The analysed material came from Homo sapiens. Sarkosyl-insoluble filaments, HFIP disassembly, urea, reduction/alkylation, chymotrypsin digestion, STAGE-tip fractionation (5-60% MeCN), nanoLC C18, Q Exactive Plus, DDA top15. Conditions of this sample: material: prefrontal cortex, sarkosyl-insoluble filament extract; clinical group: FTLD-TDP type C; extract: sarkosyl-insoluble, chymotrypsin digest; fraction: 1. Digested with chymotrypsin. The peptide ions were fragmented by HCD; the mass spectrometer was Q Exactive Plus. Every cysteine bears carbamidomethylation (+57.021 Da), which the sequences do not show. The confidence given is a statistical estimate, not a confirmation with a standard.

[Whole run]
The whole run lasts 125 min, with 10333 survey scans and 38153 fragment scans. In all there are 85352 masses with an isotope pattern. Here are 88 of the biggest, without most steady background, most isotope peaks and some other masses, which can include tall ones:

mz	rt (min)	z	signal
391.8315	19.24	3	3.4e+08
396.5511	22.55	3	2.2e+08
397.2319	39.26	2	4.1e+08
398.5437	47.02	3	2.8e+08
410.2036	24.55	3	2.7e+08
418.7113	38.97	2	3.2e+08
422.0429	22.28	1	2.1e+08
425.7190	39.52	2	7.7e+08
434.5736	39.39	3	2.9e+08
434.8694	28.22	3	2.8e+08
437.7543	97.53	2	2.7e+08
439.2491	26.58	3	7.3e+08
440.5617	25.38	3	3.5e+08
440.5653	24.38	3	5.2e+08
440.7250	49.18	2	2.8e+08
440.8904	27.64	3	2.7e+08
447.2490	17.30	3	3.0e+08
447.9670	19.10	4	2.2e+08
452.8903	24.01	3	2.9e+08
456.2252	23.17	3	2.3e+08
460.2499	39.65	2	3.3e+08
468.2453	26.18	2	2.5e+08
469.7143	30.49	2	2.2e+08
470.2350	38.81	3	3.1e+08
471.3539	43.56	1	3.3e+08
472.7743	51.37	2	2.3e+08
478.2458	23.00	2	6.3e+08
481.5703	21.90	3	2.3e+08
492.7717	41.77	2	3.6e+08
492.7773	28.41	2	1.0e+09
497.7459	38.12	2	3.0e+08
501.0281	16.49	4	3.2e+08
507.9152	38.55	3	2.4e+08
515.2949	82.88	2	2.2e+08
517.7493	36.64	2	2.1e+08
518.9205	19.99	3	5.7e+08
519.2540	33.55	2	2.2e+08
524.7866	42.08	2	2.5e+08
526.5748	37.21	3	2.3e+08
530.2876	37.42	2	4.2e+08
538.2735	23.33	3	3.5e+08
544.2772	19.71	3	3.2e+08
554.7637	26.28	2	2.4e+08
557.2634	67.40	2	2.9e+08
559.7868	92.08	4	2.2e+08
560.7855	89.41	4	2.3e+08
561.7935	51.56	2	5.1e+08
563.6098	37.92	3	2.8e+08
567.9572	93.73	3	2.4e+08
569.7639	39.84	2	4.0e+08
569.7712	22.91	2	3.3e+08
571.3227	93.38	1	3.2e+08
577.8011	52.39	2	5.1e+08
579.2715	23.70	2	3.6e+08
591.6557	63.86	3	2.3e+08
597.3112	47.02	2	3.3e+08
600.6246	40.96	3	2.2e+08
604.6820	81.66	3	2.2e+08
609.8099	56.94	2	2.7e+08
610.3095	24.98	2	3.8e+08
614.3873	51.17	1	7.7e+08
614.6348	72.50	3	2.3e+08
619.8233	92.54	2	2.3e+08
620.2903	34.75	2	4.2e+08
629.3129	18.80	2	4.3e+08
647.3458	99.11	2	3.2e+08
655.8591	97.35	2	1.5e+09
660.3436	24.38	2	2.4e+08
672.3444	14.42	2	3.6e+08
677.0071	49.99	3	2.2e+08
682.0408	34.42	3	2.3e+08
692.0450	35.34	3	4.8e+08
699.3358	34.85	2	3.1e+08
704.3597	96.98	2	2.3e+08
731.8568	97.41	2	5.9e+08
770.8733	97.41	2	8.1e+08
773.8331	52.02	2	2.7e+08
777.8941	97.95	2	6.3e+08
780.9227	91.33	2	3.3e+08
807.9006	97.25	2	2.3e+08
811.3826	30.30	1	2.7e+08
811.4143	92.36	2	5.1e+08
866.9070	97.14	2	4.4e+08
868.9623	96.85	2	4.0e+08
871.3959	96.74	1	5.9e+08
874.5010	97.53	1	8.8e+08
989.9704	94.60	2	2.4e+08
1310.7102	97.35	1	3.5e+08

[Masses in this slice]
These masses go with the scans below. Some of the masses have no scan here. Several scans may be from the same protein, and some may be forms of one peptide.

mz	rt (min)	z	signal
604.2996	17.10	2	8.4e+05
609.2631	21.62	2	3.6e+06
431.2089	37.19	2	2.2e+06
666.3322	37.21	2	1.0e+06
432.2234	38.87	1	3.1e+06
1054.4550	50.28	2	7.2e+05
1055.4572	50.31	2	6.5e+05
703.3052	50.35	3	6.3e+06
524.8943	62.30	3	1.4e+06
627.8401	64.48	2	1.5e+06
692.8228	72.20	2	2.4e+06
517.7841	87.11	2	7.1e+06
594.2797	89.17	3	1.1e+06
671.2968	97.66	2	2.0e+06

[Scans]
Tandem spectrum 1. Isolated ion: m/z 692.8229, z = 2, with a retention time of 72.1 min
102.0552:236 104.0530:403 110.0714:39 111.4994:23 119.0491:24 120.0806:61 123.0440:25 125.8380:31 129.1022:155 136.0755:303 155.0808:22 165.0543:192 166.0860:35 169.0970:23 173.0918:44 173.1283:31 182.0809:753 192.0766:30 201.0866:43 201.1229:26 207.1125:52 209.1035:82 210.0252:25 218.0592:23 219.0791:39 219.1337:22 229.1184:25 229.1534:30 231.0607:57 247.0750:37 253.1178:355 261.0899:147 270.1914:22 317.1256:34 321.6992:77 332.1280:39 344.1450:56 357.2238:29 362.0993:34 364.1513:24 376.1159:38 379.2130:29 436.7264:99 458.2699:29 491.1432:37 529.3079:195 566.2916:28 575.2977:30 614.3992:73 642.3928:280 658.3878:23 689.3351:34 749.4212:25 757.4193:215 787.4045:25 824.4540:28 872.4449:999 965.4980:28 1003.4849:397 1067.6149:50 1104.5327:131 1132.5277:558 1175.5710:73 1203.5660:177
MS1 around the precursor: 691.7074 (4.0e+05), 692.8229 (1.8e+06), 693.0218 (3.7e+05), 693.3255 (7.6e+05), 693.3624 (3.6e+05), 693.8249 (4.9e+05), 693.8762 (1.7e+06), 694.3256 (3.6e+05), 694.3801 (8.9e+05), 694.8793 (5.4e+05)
Identified fragments: 102.0552 (imm(E)) | 104.0530 (imm(M)) | 136.0755 (imm(Y)) | 155.0808 (internal TA-H2O) | 173.0918 (internal TA) | 173.1283 (internal IS-CO) | 182.0809 (y1) | 201.0866 (internal EA) | 201.1229 (internal IS) | 219.0791 (internal DM-CO) | 229.1184 (internal ID) | 231.0607 (internal DD) | 247.0750 (internal DM) | 253.1178 (y2) | 261.0899 (internal ME) | 270.1914 (b2) | 321.6992 (b6(2+)) | 332.1280 (internal MEA) | 344.1450 (internal IDD) | 357.2238 (b3) | 362.0993 (internal DDM) | 364.1513 (y3-H2O) | 376.1159 (internal DME) | 379.2130 (b7(2+)) | 436.7264 (b8(2+)) | 458.2699 (b4) | 491.1432 (internal DDME) | 529.3079 (b5) | 614.3992 (a6) | 642.3928 (b6) | 757.4193 (b7) | 872.4449 (b8) | 1003.4849 (b9) | 1104.5327 (a10) | 1132.5277 (b10) | 1175.5710 (a11) | 1203.5660 (b11)
Proposed peptide: RISTAIDDMEAY
Confidence in the match: near certain
From: Deoxynucleoside triphosphate triphosphohydrolase SAMHD1 (SAMHD1, Q9Y3Z3)

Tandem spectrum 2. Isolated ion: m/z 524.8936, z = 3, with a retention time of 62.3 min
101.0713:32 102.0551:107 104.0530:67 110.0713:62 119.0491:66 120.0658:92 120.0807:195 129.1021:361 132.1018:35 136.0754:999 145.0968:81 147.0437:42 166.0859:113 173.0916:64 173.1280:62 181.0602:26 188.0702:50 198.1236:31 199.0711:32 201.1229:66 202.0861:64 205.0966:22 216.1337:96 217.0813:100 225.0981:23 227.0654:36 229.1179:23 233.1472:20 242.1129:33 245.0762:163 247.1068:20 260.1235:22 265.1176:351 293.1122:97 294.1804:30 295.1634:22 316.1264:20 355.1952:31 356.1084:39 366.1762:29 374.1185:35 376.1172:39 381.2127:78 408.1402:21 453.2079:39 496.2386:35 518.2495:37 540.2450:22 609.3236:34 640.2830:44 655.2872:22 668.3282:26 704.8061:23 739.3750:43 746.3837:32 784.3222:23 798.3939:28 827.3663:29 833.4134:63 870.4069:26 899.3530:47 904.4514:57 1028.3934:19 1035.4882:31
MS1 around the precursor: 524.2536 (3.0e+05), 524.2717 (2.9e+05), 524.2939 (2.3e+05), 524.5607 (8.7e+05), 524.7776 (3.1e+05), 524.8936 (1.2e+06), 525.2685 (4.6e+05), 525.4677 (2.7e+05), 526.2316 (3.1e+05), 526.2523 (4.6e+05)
Identified fragments: 102.0551 (imm(E)) | 104.0530 (imm(M)) | 110.0713 (imm(H)) | 120.0807 (imm(F)) | 136.0754 (imm(Y)) | 166.0859 (y1) | 198.1236 (internal SK-H2O) | 201.1229 (internal LD-CO) | 216.1337 (internal SK) | 217.0813 (internal ED-CO) | 225.0981 (internal SH) | 227.0654 (internal ED-H2O) | 229.1179 (internal LD) | 245.0762 (internal ED) | 265.1176 (a2) | 293.1122 (b2) | 294.1804 (y2) | 356.1084 (internal EDE-H2O) | 366.1762 (internal HLD) | 374.1185 (internal EDE) | 376.1172 (internal DEM) | 381.2127 (y3) | 408.1402 (b3) | 453.2079 (internal SHLD) | 496.2386 (y4) | 518.2495 (y9(2+)) | 609.3236 (y5) | 640.2830 (y11(2+)) | 704.8061 (y12(2+)) | 746.3837 (y6) | 833.4134 (y7) | 904.4514 (y8) | 1035.4882 (y9)
Proposed peptide: YEDEMASHLDSKF picked at isotope +1
Confidence in the match: near certain
From: A-kinase anchor protein 8-like (AKAP8L, Q9ULX6)

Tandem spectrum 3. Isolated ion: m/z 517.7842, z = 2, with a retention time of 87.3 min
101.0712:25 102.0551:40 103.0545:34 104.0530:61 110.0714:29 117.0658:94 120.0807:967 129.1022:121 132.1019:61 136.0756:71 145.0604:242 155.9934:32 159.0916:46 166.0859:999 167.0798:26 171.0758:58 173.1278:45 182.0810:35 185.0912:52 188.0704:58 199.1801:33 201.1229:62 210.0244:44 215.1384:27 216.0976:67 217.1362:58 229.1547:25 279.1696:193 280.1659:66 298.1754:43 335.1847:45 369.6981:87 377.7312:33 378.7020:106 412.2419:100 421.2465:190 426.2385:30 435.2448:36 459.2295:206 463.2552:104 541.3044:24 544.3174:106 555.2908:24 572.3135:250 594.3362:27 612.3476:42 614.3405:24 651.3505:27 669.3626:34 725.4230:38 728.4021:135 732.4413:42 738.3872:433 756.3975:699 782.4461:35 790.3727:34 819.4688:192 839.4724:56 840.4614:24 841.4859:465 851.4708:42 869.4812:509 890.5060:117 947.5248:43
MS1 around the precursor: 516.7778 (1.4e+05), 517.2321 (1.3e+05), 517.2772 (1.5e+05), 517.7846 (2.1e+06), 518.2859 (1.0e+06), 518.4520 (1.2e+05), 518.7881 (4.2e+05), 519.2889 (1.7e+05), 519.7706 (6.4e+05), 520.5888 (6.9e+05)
Identified fragments: 117.0658 (a2) | 120.0807 (imm(F)) | 145.0604 (b2) | 166.0859 (y1) | 167.0798 (internal PS-H2O) | 173.1278 (internal SL-CO) | 185.0912 (internal PS) | 201.1229 (internal SL) | 216.0976 (b3) | 279.1696 (y2) | 280.1659 (internal LPS-H2O) | 298.1754 (internal LPS) | 335.1847 (b7(2+)) | 369.6981 (b8-H2O(2+)) | 378.7020 (b8(2+)) | 426.2385 (b9-H2O(2+)) | 435.2448 (b9(2+)) | 459.2295 (b5) | 463.2552 (y4) | 544.3174 (a6) | 555.2908 (b6-NH3) | 572.3135 (b6) | 651.3505 (b7-H2O) | 669.3626 (b7) | 728.4021 (a8) | 732.4413 (y6) | 738.3872 (b8-H2O) | 756.3975 (b8) | 819.4688 (y7) | 841.4859 (a9) | 851.4708 (b9-H2O) | 869.4812 (b9) | 890.5060 (y8) | 947.5248 (y9)
Proposed peptide: SGASRLPSLF
Confidence in the match: near certain
From: A-kinase anchor protein 8-like (AKAP8L, Q9ULX6)

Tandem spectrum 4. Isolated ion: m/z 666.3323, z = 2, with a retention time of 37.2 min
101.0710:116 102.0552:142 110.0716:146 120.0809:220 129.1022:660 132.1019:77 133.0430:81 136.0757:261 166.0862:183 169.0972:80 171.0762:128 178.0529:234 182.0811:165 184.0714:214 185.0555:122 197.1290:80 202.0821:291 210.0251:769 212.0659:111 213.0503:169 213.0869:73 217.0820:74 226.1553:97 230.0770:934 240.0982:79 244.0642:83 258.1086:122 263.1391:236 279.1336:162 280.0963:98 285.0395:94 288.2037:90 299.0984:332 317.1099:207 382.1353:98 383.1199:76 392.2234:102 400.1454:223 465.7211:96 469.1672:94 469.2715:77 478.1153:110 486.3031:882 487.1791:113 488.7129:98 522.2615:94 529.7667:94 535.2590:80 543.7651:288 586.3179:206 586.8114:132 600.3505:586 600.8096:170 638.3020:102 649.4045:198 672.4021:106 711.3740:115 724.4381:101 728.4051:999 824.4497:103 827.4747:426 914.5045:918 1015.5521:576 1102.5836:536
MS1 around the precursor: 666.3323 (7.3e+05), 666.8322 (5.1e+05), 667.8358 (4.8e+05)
Identified fragments: 101.0710 (imm(Q)) | 132.1019 (y1) | 202.0821 (a2) | 212.0659 (b2-H2O) | 213.0503 (b2-NH3) | 230.0770 (b2) | 288.2037 (y2) | 299.0984 (b3-H2O) | 317.1099 (b3) | 400.1454 (b4-H2O) | 486.3031 (y4) | 487.1791 (b5-H2O) | 600.3505 (y5) | 711.3740 (y6-NH3) | 728.4051 (y6) | 827.4747 (y7) | 914.5045 (y8) | 1015.5521 (y9) | 1102.5836 (y10)
Proposed peptide: NDSTSVQNPTRL
Confidence in the match: near certain
From: Deoxynucleoside triphosphate triphosphohydrolase SAMHD1 (SAMHD1, Q9Y3Z3)

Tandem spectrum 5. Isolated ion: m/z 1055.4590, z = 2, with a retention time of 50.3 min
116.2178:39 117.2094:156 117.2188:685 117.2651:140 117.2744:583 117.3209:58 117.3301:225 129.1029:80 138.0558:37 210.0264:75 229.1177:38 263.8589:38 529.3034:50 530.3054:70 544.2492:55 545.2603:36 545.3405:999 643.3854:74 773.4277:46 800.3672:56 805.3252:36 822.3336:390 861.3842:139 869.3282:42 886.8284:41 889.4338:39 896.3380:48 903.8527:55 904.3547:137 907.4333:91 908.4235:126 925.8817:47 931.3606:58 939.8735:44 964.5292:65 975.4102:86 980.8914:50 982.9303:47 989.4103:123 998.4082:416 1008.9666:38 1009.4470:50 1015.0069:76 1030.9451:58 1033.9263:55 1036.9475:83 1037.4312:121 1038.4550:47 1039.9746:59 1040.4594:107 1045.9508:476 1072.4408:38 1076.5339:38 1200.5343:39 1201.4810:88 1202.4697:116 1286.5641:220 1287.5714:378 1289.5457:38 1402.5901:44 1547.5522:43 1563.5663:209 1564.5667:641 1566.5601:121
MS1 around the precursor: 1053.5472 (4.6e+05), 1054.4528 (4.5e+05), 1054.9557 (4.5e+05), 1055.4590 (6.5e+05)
Identified fragments: 544.2492 (b6) | 545.3405 (y5) | 805.3252 (b8-NH3) | 822.3336 (b8) | 889.4338 (y8-H2O) | 903.8527 (b16(2+)) | 904.3547 (b16(2+) isotope) | 907.4333 (y8) | 1045.9508 (prec-NH3(2+)) | 1072.4408 (b10) | 1201.4810 (b11) | 1286.5641 (y11) | 1287.5714 (y11 isotope) | 1563.5663 (b14) | 1564.5667 (b14 isotope)
Proposed peptide: GSGGERYDSYESCDSRAVL picked at isotope +2
Confidence in the match: very likely
From: A-kinase anchor protein 8-like (AKAP8L, Q9ULX6)

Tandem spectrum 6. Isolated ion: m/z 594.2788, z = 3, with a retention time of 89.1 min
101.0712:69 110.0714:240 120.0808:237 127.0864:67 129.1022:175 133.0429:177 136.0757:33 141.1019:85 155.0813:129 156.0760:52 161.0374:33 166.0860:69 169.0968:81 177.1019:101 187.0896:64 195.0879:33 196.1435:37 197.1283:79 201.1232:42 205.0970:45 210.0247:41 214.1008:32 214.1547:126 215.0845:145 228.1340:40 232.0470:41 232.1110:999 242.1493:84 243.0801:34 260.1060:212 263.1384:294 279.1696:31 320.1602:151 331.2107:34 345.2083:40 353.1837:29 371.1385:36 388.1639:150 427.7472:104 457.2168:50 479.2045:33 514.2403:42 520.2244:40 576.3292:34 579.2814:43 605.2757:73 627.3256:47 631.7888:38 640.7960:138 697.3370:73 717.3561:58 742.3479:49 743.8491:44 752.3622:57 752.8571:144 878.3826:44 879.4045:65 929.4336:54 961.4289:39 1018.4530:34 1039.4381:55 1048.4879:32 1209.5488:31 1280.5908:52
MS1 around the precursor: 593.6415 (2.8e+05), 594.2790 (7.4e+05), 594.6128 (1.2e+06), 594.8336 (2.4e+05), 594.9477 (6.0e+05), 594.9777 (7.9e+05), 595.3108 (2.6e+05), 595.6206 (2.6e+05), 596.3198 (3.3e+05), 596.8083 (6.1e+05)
Identified fragments: 101.0712 (imm(Q)) | 110.0714 (imm(H)) | 120.0808 (imm(F)) | 127.0864 (internal GP-CO) | 133.0429 (a1) | 155.0813 (internal GP) | 166.0860 (y1) | 195.0879 (internal GH) | 214.1547 (internal QI-CO) | 228.1340 (internal VQ) | 232.1110 (a2) | 242.1493 (internal QI) | 260.1060 (b2) | 263.1384 (y2) | 320.1602 (y3) | 371.1385 (b3-NH3) | 388.1639 (b3) | 457.2168 (y4) | 514.2403 (y5) | 520.2244 (y9(2+)) | 605.2757 (y11(2+)) | 627.3256 (y6) | 631.7888 (y12-H2O(2+)) | 640.7960 (y12(2+)) | 697.3370 (y13(2+)) | 742.3479 (y7) | 752.3622 (y14-H2O(2+)) | 752.8571 (y14-NH3(2+)) | 879.4045 (y8) | 1039.4381 (y9) | 1209.5488 (y11) | 1280.5908 (y12)
Proposed peptide: CVQIAGLCHDLGHGPF
Confidence in the match: near certain
From: Deoxynucleoside triphosphate triphosphohydrolase SAMHD1 (SAMHD1, Q9Y3Z3)

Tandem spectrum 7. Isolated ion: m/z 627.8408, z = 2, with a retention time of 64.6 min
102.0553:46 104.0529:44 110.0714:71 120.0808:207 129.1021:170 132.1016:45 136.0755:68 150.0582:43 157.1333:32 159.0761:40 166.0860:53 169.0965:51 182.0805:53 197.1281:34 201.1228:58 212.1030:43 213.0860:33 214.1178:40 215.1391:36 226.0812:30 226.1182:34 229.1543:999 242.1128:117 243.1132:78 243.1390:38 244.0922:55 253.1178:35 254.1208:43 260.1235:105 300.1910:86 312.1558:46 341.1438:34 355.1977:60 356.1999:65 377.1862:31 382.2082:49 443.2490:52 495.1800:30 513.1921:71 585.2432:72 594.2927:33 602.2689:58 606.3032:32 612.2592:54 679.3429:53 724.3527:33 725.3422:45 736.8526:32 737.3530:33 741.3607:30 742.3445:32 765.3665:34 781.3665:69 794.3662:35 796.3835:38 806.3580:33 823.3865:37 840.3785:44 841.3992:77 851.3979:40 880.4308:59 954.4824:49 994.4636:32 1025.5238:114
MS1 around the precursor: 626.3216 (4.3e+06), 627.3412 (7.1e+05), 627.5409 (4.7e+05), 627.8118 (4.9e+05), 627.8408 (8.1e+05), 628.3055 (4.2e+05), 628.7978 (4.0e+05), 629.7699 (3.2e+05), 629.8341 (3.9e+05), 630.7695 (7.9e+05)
Identified fragments: 132.1016 (y1) | 229.1543 (y2) | 300.1910 (y3) | 341.1438 (internal PQD) | 513.1921 (internal PQDGD) | 612.2592 (internal PQDGDV) | 823.3865 (b8-H2O) | 841.3992 (b8) | 954.4824 (b9) | 1025.5238 (b10)
Proposed peptide: TKPQDGDVIAPL picked at isotope +1
Confidence in the match: very likely
From: Deoxynucleoside triphosphate triphosphohydrolase SAMHD1 (SAMHD1, Q9Y3Z3)

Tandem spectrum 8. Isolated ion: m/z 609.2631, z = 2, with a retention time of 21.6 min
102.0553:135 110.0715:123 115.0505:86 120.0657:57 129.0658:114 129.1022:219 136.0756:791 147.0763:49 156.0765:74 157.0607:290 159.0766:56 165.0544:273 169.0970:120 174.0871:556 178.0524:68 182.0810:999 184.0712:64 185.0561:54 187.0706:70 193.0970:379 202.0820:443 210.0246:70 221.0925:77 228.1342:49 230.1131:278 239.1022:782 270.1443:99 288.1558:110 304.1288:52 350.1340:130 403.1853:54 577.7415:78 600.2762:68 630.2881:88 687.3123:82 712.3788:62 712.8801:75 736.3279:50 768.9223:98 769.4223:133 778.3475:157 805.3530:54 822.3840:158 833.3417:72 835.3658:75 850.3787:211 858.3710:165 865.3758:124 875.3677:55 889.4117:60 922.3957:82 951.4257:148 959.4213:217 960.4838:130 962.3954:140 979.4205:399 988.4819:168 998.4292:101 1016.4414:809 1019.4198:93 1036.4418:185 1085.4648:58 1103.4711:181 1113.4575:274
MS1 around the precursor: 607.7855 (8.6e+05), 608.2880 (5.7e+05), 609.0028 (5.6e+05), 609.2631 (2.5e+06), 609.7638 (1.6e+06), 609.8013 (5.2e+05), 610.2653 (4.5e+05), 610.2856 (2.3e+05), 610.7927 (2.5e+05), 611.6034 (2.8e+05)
Identified fragments: 102.0553 (imm(E)) | 136.0756 (imm(Y)) | 159.0766 (internal GT) | 174.0871 (a2) | 182.0810 (y1) | 184.0712 (b2-H2O) | 185.0561 (b2-NH3) | 187.0706 (internal EG) | 202.0820 (b2) | 221.0925 (y2-H2O) | 239.1022 (y2) | 350.1340 (y3-H2O) | 630.2881 (b6) | 687.3123 (b7) | 822.3840 (a8) | 850.3787 (b8) | 858.3710 (y7) | 951.4257 (a9) | 959.4213 (y8) | 962.3954 (b9-NH3) | 979.4205 (b9) | 998.4292 (y9-H2O) | 1016.4414 (y9) | 1019.4198 (b10-NH3) | 1036.4418 (b10) | 1085.4648 (y10-H2O) | 1103.4711 (y10)
Proposed peptide: NSGTNRGYEGY
Confidence in the match: near certain
From: A-kinase anchor protein 8-like (AKAP8L, Q9ULX6)

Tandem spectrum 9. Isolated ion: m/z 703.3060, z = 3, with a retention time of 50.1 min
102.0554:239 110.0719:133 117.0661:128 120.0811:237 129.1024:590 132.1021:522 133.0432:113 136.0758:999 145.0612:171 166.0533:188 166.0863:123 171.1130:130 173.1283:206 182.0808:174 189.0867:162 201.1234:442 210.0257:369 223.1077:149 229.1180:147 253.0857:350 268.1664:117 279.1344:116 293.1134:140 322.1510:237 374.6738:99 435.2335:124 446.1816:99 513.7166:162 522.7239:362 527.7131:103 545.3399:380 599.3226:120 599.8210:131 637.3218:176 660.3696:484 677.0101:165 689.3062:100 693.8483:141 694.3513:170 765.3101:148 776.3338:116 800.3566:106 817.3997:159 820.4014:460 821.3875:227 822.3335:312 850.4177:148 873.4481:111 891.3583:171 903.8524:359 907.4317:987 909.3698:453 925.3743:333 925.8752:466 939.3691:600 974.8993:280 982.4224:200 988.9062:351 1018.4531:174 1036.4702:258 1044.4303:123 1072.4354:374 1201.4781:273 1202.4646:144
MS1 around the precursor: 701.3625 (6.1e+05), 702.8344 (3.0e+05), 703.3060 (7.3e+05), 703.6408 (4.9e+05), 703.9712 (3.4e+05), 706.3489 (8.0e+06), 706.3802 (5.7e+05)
Identified fragments: 102.0554 (imm(E)) | 117.0661 (a2) | 132.1021 (y1) | 133.0432 (imm(C(cam))) | 136.0758 (imm(Y)) | 145.0612 (b2) | 171.1130 (internal AV) | 293.1134 (internal YE) | 446.1816 (b9-H2O(2+)) | 527.7131 (b10-H2O(2+)) | 545.3399 (y5) | 660.3696 (y6) | 689.3062 (b7-H2O) | 820.4014 (y7) | 822.3335 (b8) | 891.3583 (b9-H2O) | 903.8524 (b16(2+)) | 907.4317 (y8) | 909.3698 (b9) | 939.3691 (b17(2+)) | 982.4224 (y17(2+)) | 988.9062 (b18(2+)) | 1018.4531 (y9-H2O) | 1036.4702 (y9) | 1072.4354 (b10) | 1201.4781 (b11)
Proposed peptide: GSGGERYDSYESCDSRAVL
Confidence in the match: near certain
From: A-kinase anchor protein 8-like (AKAP8L, Q9ULX6)

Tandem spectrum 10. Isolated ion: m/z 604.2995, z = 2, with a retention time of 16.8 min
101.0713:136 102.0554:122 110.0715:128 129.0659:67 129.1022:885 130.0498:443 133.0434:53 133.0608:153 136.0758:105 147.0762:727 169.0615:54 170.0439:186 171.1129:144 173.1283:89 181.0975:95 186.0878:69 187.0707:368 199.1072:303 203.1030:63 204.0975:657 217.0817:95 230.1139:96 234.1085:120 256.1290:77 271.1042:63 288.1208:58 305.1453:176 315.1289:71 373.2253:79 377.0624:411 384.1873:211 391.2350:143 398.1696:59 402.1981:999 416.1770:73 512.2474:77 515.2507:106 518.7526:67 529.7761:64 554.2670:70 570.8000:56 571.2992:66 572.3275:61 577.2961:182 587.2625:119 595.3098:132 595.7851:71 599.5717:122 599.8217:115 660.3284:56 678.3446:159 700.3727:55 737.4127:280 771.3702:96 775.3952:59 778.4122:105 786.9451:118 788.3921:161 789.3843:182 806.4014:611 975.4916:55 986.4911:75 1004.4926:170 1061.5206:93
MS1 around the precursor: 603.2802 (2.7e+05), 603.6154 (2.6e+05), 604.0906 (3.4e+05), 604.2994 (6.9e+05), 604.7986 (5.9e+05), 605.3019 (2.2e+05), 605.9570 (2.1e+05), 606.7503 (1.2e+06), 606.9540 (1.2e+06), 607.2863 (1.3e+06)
Identified fragments: 101.0713 (imm(Q)) | 102.0554 (imm(E)) | 129.0659 (y1-H2O) | 130.0498 (y1-NH3) | 136.0758 (imm(Y)) | 147.0762 (y1) | 171.1129 (internal PT-CO) | 181.0975 (internal PT-H2O) | 186.0878 (y2-H2O) | 187.0707 (y2-NH3) | 199.1072 (internal PT) | 204.0975 (y2) | 230.1139 (internal TQ) | 256.1290 (internal PTG) | 288.1208 (y3-NH3) | 305.1453 (y3) | 373.2253 (b3-H2O) | 384.1873 (y4-H2O) | 391.2350 (b3) | 402.1981 (y4) | 416.1770 (internal GETQ) | 512.2474 (y5-H2O) | 577.2961 (b5) | 595.7851 (prec-NH3(2+)) | 660.3284 (b6-H2O) | 678.3446 (b6) | 778.4122 (a7) | 788.3921 (b7-H2O) | 789.3843 (b7-NH3) | 806.4014 (b7) | 986.4911 (b9-H2O) | 1061.5206 (b10)
Proposed peptide: KYVGETQPTGQ
Confidence in the match: near certain
From: Deoxynucleoside triphosphate triphosphohydrolase SAMHD1 (SAMHD1, Q9Y3Z3)

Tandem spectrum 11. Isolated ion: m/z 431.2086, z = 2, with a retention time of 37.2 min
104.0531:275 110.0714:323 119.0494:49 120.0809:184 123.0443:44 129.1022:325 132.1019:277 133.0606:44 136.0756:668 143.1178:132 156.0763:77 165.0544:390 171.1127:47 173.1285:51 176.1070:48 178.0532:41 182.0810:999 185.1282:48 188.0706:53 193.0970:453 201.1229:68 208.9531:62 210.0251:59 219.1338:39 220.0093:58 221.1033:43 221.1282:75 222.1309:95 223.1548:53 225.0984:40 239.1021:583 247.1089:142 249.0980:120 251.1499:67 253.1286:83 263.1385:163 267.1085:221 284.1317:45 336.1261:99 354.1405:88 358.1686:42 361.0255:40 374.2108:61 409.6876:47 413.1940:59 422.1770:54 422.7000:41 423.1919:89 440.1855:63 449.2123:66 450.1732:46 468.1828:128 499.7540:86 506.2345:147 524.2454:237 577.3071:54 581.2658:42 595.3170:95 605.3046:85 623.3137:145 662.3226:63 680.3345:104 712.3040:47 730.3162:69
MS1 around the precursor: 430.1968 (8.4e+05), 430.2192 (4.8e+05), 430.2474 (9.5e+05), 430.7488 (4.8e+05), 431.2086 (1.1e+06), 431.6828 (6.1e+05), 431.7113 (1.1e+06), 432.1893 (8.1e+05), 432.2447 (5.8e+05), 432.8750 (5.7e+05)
Identified fragments: 110.0714 (imm(H)) | 136.0756 (imm(Y)) | 143.1178 (internal LG-CO) | 171.1127 (internal LG) | 173.1285 (internal SL-CO) | 182.0810 (y1) | 201.1229 (internal SL) | 225.0984 (internal HS) | 239.1021 (y2) | 249.0980 (b2-H2O) | 267.1085 (b2) | 336.1261 (b3-H2O) | 354.1405 (b3) | 449.2123 (b4-H2O) | 506.2345 (b5-H2O) | 524.2454 (b5) | 595.3170 (a6) | 605.3046 (b6-H2O) | 623.3137 (b6) | 662.3226 (b7-H2O) | 680.3345 (b7)
Proposed peptide: EHSLGVGY
Confidence in the match: near certain
From: Deoxynucleoside triphosphate triphosphohydrolase SAMHD1 (SAMHD1, Q9Y3Z3)

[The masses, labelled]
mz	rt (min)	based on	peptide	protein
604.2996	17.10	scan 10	KYVGETQPTGQ	SAMHD1
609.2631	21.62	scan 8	NSGTNRGYEGY	AKAP8L
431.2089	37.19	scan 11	EHSLGVGY	SAMHD1
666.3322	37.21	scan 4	NDSTSVQNPTRL	SAMHD1
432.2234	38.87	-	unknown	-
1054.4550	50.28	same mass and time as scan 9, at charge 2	GSGGERYDSYESCDSRAVL	AKAP8L
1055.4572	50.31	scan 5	GSGGERYDSYESCDSRAVL picked at isotope +2	AKAP8L
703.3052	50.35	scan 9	GSGGERYDSYESCDSRAVL	AKAP8L
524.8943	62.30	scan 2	YEDEMASHLDSKF picked at isotope +1	AKAP8L
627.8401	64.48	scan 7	TKPQDGDVIAPL picked at isotope +1	SAMHD1
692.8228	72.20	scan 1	RISTAIDDMEAY	SAMHD1
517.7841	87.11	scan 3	SGASRLPSLF	AKAP8L
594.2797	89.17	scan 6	CVQIAGLCHDLGHGPF	SAMHD1
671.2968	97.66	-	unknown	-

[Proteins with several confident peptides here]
- Scans 1, 4, 6, 7, 10 and 11: 6 peptides of Deoxynucleoside triphosphate triphosphohydrolase SAMHD1 (SAMHD1, Q9Y3Z3). These scans cover residues 166-173, 198-213, 408-419, 455-465, 579-590 and 599-610 of its 626 residues.
- Scans 2, 3, 5, 8 and 9: 4 peptides of A-kinase anchor protein 8-like (AKAP8L, Q9ULX6). These scans cover residues 35-45, 116-134, 213-222 and 400-412 of its 646 residues.